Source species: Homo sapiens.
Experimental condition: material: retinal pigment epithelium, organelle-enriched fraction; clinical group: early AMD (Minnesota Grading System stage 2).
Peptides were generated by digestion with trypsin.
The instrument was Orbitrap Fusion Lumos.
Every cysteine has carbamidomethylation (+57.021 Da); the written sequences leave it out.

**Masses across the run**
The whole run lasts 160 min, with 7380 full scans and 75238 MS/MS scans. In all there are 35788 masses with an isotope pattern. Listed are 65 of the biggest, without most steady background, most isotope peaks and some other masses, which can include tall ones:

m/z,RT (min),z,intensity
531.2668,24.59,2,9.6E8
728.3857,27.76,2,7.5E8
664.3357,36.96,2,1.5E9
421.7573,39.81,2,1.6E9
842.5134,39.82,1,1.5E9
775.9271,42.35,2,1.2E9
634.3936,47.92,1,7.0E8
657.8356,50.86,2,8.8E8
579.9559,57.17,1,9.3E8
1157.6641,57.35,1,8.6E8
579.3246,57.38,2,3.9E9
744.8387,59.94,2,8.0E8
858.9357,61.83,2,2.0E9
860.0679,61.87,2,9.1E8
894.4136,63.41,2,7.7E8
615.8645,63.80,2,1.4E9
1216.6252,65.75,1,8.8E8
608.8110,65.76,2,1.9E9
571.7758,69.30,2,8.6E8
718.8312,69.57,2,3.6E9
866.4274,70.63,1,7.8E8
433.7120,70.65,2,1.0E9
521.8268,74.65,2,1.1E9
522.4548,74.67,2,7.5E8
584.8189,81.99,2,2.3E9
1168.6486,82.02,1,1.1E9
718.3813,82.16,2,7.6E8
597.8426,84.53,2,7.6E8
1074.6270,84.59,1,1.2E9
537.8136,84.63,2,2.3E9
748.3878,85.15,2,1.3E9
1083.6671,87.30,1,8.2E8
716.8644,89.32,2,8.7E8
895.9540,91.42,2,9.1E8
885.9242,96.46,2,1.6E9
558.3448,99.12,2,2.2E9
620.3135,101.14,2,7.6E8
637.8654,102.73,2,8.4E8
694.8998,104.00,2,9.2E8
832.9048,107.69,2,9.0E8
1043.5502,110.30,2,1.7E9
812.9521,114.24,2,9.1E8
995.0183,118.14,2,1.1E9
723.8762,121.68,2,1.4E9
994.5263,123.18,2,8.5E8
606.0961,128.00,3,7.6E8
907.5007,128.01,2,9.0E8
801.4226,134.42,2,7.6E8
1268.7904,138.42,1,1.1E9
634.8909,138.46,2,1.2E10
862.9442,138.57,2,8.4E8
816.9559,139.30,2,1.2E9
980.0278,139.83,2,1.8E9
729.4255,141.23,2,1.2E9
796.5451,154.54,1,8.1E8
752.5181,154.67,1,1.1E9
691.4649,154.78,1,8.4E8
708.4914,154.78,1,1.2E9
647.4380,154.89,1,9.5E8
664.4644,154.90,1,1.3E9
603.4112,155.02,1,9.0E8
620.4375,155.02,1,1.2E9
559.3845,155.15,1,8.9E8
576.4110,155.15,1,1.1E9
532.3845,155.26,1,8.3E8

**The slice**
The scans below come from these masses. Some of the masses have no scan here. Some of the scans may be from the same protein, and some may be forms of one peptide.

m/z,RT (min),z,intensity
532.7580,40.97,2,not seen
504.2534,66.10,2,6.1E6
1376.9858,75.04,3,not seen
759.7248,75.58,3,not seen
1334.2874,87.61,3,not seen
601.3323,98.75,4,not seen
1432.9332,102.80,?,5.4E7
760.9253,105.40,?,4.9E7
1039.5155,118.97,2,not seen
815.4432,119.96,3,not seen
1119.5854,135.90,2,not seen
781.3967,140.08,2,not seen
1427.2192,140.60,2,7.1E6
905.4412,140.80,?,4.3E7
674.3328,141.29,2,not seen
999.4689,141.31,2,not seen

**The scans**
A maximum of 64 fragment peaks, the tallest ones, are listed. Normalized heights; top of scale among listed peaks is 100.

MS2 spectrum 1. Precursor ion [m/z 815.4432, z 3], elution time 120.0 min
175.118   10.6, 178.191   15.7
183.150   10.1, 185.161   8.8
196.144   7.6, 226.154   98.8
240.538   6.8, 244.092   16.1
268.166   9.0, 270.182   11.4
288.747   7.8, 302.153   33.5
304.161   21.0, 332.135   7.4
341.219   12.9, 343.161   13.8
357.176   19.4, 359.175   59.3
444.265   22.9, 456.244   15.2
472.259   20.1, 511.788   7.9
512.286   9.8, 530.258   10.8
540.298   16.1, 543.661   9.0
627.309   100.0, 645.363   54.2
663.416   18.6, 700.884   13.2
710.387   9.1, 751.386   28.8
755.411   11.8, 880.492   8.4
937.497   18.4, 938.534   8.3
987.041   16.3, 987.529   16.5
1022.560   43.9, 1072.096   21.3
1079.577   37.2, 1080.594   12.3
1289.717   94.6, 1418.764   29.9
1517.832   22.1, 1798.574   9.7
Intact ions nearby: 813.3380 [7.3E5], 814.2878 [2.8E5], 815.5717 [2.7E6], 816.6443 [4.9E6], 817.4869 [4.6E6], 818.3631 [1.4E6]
Assignment: K[Acetyl]MGLVDQLVEPLGPGLKPPEER (0.80) / [Acetyl]-KMGLVDQLVEPLGPGLKPPEER (0.10)
Localization is not certain.
Source protein: Trifunctional enzyme subunit alpha, mitochondrial (HADHA, P40939)
Peak identities (top candidate): 175.118: y(1), 226.154: internal KP, 244.092: internal DQ, 268.166: internal PLG, 270.182: internal GLV, 302.153: b(2), 304.161: y(2), 341.219: internal QLV, 343.161: internal VDQ, 357.176: internal DQL, 359.175: b(3), 444.265: a(4), 456.244: internal LVDQ, 472.259: b(4), 511.788: y(9)++, 512.286: y(9)++ isotope, 530.258: y(4), 540.298: y(10)++, 627.309: y(5), 645.363: y(12)++, 700.884: y(13)-H2O++, 755.411: y(6), 937.497: y(17)++, 987.041: y(18)++, 1022.560: y(9), 1072.096: y(20)++, 1079.577: y(10), 1289.717: y(12), 1418.764: y(13), 1517.832: y(14)

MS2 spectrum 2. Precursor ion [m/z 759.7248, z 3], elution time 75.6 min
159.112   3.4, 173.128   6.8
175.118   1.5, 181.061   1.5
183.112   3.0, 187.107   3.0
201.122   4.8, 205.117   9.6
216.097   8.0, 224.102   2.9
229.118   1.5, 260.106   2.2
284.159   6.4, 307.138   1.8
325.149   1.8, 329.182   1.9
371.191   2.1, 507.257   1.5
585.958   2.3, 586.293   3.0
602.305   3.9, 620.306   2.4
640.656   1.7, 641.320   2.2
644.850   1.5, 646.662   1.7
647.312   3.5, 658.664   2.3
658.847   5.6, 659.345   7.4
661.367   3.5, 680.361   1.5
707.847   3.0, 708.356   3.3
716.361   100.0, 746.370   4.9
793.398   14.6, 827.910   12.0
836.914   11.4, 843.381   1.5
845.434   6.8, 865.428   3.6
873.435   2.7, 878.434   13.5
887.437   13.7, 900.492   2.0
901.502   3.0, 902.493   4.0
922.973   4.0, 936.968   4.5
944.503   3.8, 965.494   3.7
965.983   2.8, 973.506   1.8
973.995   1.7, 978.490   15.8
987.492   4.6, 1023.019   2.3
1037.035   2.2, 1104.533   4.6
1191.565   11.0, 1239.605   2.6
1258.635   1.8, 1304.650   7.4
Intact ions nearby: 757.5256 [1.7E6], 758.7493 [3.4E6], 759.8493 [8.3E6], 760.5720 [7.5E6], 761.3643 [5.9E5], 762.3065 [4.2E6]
Assignment: RYCVRPNSGIIDPGSTVTVSV (0.90)
Source protein: Vesicle-associated membrane protein-associated protein A (VAPA, Q9P0L0)
Peak identities: 173.128: internal TV-CO, 183.112: internal TV-H2O, 187.107: y(2)-H2O, 201.122: internal TV, 205.117: y(2), 229.118: internal ID, 260.106: internal CV, 602.305: b(10)++, 658.847: b(11)++, 659.345: b(11)++ isotope, 707.847: b(12)-NH3++, 716.361: b(12)++, 793.398: b(14)++, 827.910: b(15)-H2O++, 836.914: b(15)++, 878.434: b(16)-H2O++, 887.437: b(16)++, 936.968: b(17)++, 978.490: b(18)-H2O++, 987.492: b(18)++, 1037.035: b(19)++

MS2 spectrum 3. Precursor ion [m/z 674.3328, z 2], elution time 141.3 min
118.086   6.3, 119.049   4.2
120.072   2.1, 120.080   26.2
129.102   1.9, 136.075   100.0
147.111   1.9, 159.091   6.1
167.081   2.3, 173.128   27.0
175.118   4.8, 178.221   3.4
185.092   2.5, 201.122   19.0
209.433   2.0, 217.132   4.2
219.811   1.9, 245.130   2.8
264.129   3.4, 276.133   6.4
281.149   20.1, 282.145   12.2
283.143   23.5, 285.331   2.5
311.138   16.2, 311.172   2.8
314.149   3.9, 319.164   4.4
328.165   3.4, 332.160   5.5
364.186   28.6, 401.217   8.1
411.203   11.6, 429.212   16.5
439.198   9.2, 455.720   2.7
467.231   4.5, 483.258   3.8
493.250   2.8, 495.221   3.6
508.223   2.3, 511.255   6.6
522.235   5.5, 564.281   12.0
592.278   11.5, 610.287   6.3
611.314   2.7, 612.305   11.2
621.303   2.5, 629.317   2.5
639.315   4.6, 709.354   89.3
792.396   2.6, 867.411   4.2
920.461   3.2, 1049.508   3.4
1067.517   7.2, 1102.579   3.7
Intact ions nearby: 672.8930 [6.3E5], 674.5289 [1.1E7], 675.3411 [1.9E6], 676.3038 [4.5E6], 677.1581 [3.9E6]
Assignment: SIYFQPPSFYV (0.99)
Source protein: Apoptosis-inducing factor 1, mitochondrial (AIFM1, O95831)
Peak identities: 118.086: y(1), 120.080: immonium F, 136.075: immonium Y, 167.081: internal PS-H2O, 173.128: a(2), 185.092: internal PS, 201.122: b(2), 276.133: internal FQ, 281.149: y(2), 282.145: internal PPS, 283.143: internal YF-CO, 311.138: internal YF, 314.149: internal PSF-H2O, 332.160: internal PSF, 364.186: b(3), 429.212: internal PPSF, 439.198: internal YFQ, 483.258: a(4), 493.250: b(4)-H2O, 495.221: internal PSFY, 511.255: b(4), 592.278: internal PPSFY, 611.314: a(5), 612.305: y(5), 621.303: b(5)-H2O, 639.315: b(5), 709.354: y(6), 920.461: b(8), 1049.508: b(9)-H2O, 1067.517: b(9)

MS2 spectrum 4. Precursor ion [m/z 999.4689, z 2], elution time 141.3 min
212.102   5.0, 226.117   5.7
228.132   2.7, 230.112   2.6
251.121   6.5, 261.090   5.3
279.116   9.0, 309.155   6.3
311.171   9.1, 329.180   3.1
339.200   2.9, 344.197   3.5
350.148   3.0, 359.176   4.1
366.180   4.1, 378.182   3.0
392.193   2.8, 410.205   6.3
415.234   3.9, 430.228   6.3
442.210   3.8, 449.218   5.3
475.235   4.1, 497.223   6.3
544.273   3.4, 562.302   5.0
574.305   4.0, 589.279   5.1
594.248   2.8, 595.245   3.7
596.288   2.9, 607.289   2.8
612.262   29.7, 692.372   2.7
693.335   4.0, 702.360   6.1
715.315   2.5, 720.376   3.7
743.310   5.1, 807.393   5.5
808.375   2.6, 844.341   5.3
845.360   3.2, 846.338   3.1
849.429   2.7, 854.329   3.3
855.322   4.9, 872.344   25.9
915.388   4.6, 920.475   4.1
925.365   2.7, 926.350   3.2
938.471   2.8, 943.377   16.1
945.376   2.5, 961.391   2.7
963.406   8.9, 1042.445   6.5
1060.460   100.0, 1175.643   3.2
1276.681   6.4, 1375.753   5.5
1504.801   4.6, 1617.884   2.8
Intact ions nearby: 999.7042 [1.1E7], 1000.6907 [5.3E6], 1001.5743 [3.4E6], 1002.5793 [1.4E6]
Assignment: FMVQTIFAPPNTSDMEAV (0.90)
Source protein: Vesicle-associated membrane protein-associated protein A (VAPA, Q9P0L0)
Peak identities: 251.121: a(2), 279.116: b(2), 309.155: internal PPN, 311.171: internal VQT-H2O, 329.180: internal VQT, 359.176: internal MVQ, 378.182: b(3), 410.205: internal PPNT, 589.279: b(5)-H2O, 607.289: b(5), 612.262: internal PPNTSD, 702.360: b(6)-H2O, 720.376: b(6), 849.429: b(7)-H2O, 920.475: b(8)-H2O, 938.471: b(8), 963.406: y(9), 1042.445: y(10)-H2O, 1060.460: y(10)

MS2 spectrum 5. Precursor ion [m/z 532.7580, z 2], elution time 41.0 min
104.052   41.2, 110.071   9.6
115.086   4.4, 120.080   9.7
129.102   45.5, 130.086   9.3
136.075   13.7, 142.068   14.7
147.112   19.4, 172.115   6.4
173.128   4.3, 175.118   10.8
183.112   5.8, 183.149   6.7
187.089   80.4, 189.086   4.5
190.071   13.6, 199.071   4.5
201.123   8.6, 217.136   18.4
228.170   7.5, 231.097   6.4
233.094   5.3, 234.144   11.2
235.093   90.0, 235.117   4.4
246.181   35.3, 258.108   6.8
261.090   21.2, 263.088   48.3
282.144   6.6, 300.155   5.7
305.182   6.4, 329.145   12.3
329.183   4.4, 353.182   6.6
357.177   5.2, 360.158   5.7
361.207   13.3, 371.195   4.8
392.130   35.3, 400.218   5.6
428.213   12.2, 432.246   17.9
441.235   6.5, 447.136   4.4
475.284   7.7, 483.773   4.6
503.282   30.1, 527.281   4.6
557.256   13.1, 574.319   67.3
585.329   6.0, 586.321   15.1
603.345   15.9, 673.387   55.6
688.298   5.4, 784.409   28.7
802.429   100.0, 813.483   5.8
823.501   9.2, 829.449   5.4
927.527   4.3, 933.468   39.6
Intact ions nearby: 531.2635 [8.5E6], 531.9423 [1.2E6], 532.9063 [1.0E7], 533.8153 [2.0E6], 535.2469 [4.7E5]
Assignment: MMEVAAADVK (0.99)
Source protein: Cytosolic non-specific dipeptidase (CNDP2, Q96KP4)
Peak identities: 104.052: immonium M, 129.102: y(1)-H2O, 130.086: y(1)-NH3, 147.112: y(1), 228.170: y(2)-H2O, 233.094: internal ME-CO, 235.093: a(2), 246.181: y(2), 258.108: internal AAD, 261.090: internal ME, 263.088: b(2), 282.144: internal EVA-H2O, 300.155: internal EVA, 329.145: internal AAAD, 357.177: internal AADV, 360.158: internal MEV, 361.207: y(3), 392.130: b(3), 432.246: y(4), 503.282: y(5), 574.319: y(6), 673.387: y(7), 802.429: y(8), 933.468: y(9)

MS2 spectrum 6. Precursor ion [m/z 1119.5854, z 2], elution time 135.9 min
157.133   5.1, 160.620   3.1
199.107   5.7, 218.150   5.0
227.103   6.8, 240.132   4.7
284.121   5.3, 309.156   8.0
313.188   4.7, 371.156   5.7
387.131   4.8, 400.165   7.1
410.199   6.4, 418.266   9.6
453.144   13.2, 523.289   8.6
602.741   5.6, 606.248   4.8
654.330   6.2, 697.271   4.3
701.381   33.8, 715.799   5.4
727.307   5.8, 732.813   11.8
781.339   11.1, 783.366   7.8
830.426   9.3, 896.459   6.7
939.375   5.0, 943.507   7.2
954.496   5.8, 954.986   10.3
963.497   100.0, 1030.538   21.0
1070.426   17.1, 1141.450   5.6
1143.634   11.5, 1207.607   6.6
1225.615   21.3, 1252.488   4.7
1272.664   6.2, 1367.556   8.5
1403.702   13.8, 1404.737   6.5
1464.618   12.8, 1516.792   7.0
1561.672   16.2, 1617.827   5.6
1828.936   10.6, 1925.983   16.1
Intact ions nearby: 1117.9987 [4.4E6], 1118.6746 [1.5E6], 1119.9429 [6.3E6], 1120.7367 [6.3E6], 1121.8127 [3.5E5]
Assignment: ALQPPNTLMELSLEPADSLAK (0.99)
Source protein: Transmembrane protein 72 (TMEM72, A0PK05)
Peak identities: 157.133: a(2), 199.107: internal EP-CO, 218.150: y(2), 227.103: internal EP, 309.156: internal PPN, 313.188: b(3), 371.156: internal PADS, 418.266: y(4), 523.289: internal PPNTL, 654.330: internal PPNTLM, 701.381: y(7), 830.426: y(8), 943.507: y(9), 954.496: y(18)-H2O++, 954.986: y(18)-NH3++, 963.497: y(18)++, 1030.538: y(10), 1143.634: y(11), 1272.664: y(12), 1403.702: y(13), 1516.792: y(14), 1617.827: y(15), 1828.936: y(17), 1925.983: y(18)

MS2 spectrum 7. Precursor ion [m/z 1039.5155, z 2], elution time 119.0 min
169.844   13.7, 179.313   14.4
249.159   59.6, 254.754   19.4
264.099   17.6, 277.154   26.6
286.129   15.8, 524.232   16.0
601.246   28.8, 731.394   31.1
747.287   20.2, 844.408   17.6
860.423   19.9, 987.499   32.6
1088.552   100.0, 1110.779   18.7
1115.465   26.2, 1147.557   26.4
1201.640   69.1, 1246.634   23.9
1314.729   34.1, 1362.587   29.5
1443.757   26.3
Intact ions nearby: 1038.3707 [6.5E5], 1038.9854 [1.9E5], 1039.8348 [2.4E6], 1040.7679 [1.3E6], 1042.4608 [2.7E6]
Assignment: YLNDEELITQQLNDLEK (0.99)
Source protein: SRC kinase signaling inhibitor 1 (SRCIN1, Q9C0H9)
Peak identities: 249.159: a(2), 277.154: b(2), 731.394: y(6), 747.287: b(6)-NH3, 844.408: y(14)++, 987.499: y(8), 1088.552: y(9), 1201.640: y(10), 1314.729: y(11), 1443.757: y(12)

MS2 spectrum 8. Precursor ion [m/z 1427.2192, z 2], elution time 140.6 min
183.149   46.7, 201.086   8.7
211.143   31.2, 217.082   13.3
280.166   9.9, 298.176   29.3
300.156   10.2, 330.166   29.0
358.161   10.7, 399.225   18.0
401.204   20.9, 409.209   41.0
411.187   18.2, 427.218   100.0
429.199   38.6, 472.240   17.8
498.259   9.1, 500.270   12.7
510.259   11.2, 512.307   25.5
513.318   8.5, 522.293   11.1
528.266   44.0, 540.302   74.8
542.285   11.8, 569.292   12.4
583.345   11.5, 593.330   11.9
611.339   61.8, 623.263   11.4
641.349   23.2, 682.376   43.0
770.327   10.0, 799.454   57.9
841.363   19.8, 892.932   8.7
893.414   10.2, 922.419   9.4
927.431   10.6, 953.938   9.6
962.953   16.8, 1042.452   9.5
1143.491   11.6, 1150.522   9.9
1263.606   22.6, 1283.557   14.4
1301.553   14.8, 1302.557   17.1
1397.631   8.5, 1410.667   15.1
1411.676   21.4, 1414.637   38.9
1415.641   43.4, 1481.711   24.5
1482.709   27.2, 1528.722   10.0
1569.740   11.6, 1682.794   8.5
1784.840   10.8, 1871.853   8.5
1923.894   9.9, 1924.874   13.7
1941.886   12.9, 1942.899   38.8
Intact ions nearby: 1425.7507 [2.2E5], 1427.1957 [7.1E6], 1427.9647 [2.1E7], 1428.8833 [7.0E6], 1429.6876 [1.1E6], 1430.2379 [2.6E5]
Assignment: EVEAVIPDHCIFASNTSALPISEIAAV (0.90)
Source protein: Trifunctional enzyme subunit alpha, mitochondrial (HADHA, P40939)
Peak identities: 280.166: internal PIS-H2O, 298.176: internal PIS, 300.156: internal VEA, 330.166: a(3), 358.161: b(3), 399.225: internal VEAV, 401.204: a(4), 411.187: b(4)-H2O, 427.218: internal PISE, 429.199: b(4), 500.270: a(5), 510.259: b(5)-H2O, 528.266: b(5), 540.302: internal PISEI, 611.339: internal PISEIA, 623.263: internal PDHCI, 641.349: b(6), 770.327: internal PDHCIF, 799.454: y(8), 927.431: b(17)-NH3++, 962.953: b(18)-NH3++, 1150.522: b(10), 1263.606: b(11), 1410.667: b(12), 1411.676: b(12) isotope, 1481.711: b(13), 1482.709: b(13) isotope, 1682.794: b(15), 1923.894: b(18)-H2O, 1924.874: b(18)-NH3, 1941.886: b(18)

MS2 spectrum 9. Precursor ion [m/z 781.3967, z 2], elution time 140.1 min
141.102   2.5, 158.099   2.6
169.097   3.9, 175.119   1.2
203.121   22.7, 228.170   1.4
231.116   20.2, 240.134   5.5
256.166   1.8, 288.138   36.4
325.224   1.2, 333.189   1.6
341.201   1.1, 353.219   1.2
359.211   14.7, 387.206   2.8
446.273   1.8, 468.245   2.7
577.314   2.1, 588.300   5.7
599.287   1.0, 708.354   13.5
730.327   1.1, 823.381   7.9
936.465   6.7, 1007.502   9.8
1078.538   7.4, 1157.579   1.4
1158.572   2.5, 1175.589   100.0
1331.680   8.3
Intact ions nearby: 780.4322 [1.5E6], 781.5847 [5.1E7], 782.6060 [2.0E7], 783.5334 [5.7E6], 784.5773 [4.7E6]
Assignment: MVGVPAALDMMLTGR (0.99)
Source protein: Trifunctional enzyme subunit alpha, mitochondrial (HADHA, P40939)
Peak identities: 141.102: internal PA-CO, 169.097: internal PA, 175.119: y(1), 203.121: a(2), 231.116: b(2), 240.134: internal PAA, 256.166: internal VGV, 288.138: b(3), 333.189: y(3), 353.219: internal VGVP, 359.211: a(4), 387.206: b(4), 446.273: y(4), 468.245: internal PAALD, 577.314: y(5), 588.300: y(11)++, 599.287: internal PAALDM, 708.354: y(6), 823.381: y(7), 936.465: y(8), 1007.502: y(9), 1078.538: y(10), 1157.579: y(11)-H2O, 1158.572: y(11)-NH3, 1175.589: y(11), 1331.680: y(13)

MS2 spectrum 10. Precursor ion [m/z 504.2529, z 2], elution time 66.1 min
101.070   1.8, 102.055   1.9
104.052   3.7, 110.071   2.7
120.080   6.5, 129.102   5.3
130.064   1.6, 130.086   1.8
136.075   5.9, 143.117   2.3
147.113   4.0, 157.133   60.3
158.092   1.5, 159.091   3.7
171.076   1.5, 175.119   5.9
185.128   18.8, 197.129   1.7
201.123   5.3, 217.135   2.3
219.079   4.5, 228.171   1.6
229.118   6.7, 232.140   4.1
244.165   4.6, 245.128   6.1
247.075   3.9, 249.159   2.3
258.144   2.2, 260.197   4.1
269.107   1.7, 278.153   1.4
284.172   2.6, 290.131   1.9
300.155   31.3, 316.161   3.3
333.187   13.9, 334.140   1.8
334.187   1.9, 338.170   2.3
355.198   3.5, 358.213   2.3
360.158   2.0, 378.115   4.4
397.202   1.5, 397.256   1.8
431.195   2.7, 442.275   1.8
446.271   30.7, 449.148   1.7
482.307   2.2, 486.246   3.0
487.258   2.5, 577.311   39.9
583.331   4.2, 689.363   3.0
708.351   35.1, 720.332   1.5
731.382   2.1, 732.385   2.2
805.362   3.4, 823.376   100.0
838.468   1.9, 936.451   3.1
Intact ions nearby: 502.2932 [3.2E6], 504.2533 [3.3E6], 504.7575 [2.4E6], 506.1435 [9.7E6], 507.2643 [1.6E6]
Against scan 9, this peptide measures about 554.29 Da lighter. Shared peaks include scan 9's y(1), y(3), y(4), y(5), y(6) and y(7).
Assignment: ALDMMLTGR (0.99)
Source protein: Trifunctional enzyme subunit alpha, mitochondrial (HADHA, P40939)
Peak identities: 104.052: immonium M, 157.133: a(2), 158.092: y(1)-NH3, 175.119: y(1), 185.128: b(2), 201.123: internal LD-CO, 219.079: internal DM-CO, 229.118: internal LD, 232.140: y(2), 247.075: internal DM, 300.155: b(3), 316.161: y(3)-NH3, 333.187: y(3), 360.158: internal LDM, 378.115: internal DMM, 431.195: b(4), 446.271: y(4), 577.311: y(5), 708.351: y(6), 805.362: y(7)-H2O, 823.376: y(7)

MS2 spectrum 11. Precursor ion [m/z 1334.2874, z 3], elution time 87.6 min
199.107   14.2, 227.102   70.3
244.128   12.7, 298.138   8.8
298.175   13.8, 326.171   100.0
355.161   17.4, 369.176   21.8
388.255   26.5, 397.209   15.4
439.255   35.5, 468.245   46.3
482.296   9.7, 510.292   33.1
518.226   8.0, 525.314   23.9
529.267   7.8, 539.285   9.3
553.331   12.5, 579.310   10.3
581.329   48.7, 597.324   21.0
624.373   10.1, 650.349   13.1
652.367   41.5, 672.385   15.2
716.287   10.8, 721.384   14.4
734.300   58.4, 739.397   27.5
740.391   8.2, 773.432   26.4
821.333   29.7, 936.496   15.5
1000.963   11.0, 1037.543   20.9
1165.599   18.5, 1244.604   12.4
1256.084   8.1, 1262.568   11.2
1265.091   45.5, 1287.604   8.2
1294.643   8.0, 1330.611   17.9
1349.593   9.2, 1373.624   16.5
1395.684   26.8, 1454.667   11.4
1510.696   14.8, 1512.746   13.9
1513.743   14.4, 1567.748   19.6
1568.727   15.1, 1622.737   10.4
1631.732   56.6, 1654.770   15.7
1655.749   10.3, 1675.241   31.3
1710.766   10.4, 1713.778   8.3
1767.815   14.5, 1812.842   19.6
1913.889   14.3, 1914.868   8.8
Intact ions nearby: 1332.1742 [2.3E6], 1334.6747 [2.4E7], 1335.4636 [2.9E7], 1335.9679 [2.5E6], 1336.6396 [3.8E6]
Assignment: AAPEVLASPEQYTDPSSSAVSTTGSGDTEQTYTFHGALK (0.99)
Source protein: Transmembrane protein 72 (TMEM72, A0PK05)
Peak identities: 199.107: internal PE-CO, 227.102: internal PE, 298.138: internal APE, 326.171: internal PEV, 355.161: internal PEQ, 369.176: b(4), 388.255: y(4), 397.209: internal APEV, 439.255: internal PEVL, 468.245: b(5), 510.292: internal PEVLA, 518.226: internal PEQY, 525.314: y(5), 553.331: a(6), 581.329: b(6), 597.324: internal PEVLAS, 624.373: a(7), 652.367: b(7), 672.385: y(6), 721.384: b(8)-H2O, 734.300: internal PEQYTD, 739.397: b(8), 773.432: y(7), 936.496: y(8), 1000.963: y(19)++, 1037.543: y(9), 1165.599: y(10), 1256.084: y(25)-H2O++, 1265.091: y(25)++, 1294.643: y(11), 1395.684: y(12), 1454.667: y(28)++, 1567.748: y(14), 1622.737: y(31)-H2O++, 1631.732: y(31)++, 1654.770: y(15), 1675.241: y(32)++, 1710.766: y(33)++, 1812.842: y(17), 1913.889: y(18)

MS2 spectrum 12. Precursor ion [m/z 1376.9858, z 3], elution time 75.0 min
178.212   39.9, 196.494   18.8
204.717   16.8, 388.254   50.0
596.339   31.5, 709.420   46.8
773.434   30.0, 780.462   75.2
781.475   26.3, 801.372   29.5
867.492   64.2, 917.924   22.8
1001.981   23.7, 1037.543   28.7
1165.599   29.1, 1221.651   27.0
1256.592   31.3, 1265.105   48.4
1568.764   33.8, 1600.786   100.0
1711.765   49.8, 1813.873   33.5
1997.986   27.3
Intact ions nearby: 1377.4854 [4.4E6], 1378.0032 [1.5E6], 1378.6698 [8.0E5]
Relative to scan 11, this peptide measures about 128.10 Da heavier. Recurring here: scan 11's y(4), y(7), y(9), y(10) and y(25)++. Moved by the same mass: scan 11's b(5) to 596.339 (b(6) here), b(6) to 709.420 (b(7) here), b(7) to 780.462 (b(8) here), b(8) to 867.492 (b(9) here).
Assignment: KAAPEVLASPEQYTDPSSSAVSTTGSGDTEQTYTFHGALK (0.90)
Source protein: Transmembrane protein 72 (TMEM72, A0PK05)
Peak identities: 388.254: y(4), 596.339: b(6), 709.420: b(7), 773.434: y(7), 780.462: b(8), 867.492: b(9), 1037.543: y(9), 1165.599: y(10), 1221.651: b(12), 1256.592: y(25)-NH3++, 1265.105: y(25)++, 1600.786: b(15)

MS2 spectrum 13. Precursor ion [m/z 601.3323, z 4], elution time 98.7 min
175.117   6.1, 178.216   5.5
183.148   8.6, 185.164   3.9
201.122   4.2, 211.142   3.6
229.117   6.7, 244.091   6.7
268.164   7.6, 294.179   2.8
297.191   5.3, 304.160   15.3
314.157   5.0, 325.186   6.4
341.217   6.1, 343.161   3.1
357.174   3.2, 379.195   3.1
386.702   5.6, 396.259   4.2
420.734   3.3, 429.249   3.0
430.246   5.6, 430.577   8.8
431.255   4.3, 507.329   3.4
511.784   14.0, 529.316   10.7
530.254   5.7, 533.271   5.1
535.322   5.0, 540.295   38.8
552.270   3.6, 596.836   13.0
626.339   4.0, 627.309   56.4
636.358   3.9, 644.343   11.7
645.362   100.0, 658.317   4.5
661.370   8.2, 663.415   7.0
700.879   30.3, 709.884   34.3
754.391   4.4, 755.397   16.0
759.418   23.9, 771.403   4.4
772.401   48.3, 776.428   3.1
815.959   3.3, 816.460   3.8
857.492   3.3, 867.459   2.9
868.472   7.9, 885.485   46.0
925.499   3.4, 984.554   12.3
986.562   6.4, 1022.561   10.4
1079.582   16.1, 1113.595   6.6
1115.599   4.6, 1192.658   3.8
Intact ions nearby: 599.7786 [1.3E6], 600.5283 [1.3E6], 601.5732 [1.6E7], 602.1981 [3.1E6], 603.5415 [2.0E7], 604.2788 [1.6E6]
Assignment: KMGLVDQLVEPLGPGLKPPEER (0.99)
Source protein: Trifunctional enzyme subunit alpha, mitochondrial (HADHA, P40939)
Peak identities: 175.117: y(1), 183.148: internal PL-CO, 201.122: internal VE-CO, 211.142: internal PL, 229.117: internal VE, 244.091: internal DQ, 268.164: internal PLG, 304.160: y(2), 314.157: y(5)++, 325.186: internal LGPG, 341.217: internal QLV, 343.161: internal VDQ, 357.174: internal DQL, 386.702: b(7)++, 396.259: internal PGLK, 430.246: b(4), 430.577: y(12)+++, 511.784: y(9)++, 529.316: b(5), 530.254: y(4), 535.322: internal PLGPGL, 540.295: y(10)++, 596.836: y(11)++, 627.309: y(5), 636.358: y(12)-H2O++, 644.343: b(6), 645.362: y(12)++, 700.879: y(13)-H2O++, 709.884: y(13)++, 754.391: b(7)-H2O, 755.397: y(6), 759.418: y(14)++, 772.401: b(7), 815.959: y(15)++, 816.460: y(15)++ isotope, 857.492: a(8), 885.485: b(8), 925.499: y(8), 984.554: b(9), 1022.561: y(9), 1079.582: y(10), 1113.595: b(10), 1192.658: y(11)

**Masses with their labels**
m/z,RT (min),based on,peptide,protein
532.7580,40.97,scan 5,MMEVAAADVK,CNDP2
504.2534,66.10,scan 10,ALDMMLTGR,HADHA
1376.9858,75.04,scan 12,KAAPEVLASPEQYTDPSSSAVSTTGSGDTEQTYTFHGALK,TMEM72
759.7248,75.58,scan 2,RYCVRPNSGIIDPGSTVTVSV,VAPA
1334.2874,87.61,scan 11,AAPEVLASPEQYTDPSSSAVSTTGSGDTEQTYTFHGALK,TMEM72
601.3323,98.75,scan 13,KMGLVDQLVEPLGPGLKPPEER,HADHA
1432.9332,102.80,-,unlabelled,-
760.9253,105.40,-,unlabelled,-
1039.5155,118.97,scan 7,YLNDEELITQQLNDLEK,SRCIN1
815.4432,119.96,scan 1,K[Acetyl]MGLVDQLVEPLGPGLKPPEER (site uncertain),HADHA
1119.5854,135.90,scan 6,ALQPPNTLMELSLEPADSLAK,TMEM72
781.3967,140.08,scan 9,MVGVPAALDMMLTGR,HADHA
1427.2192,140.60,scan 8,EVEAVIPDHCIFASNTSALPISEIAAV,HADHA
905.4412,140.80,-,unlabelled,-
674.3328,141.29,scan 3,SIYFQPPSFYV,AIFM1
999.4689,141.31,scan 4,FMVQTIFAPPNTSDMEAV,VAPA

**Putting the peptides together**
- Scans 1, 8, 9, 10 and 13: 4 peptides of Trifunctional enzyme subunit alpha, mitochondrial (HADHA, P40939). These scans cover residues 191-205, 214-235 and 461-487 of its 763 residues.
- Scans 2 and 4: 2 peptides of Vesicle-associated membrane protein-associated protein A (VAPA, Q9P0L0). These scans cover residues 58-78 and 95-112 of its 249 residues.
- Scans 6, 11 and 12: 3 peptides of Transmembrane protein 72 (TMEM72, A0PK05). These scans cover residues 137-176 and 198-218 of its 275 residues.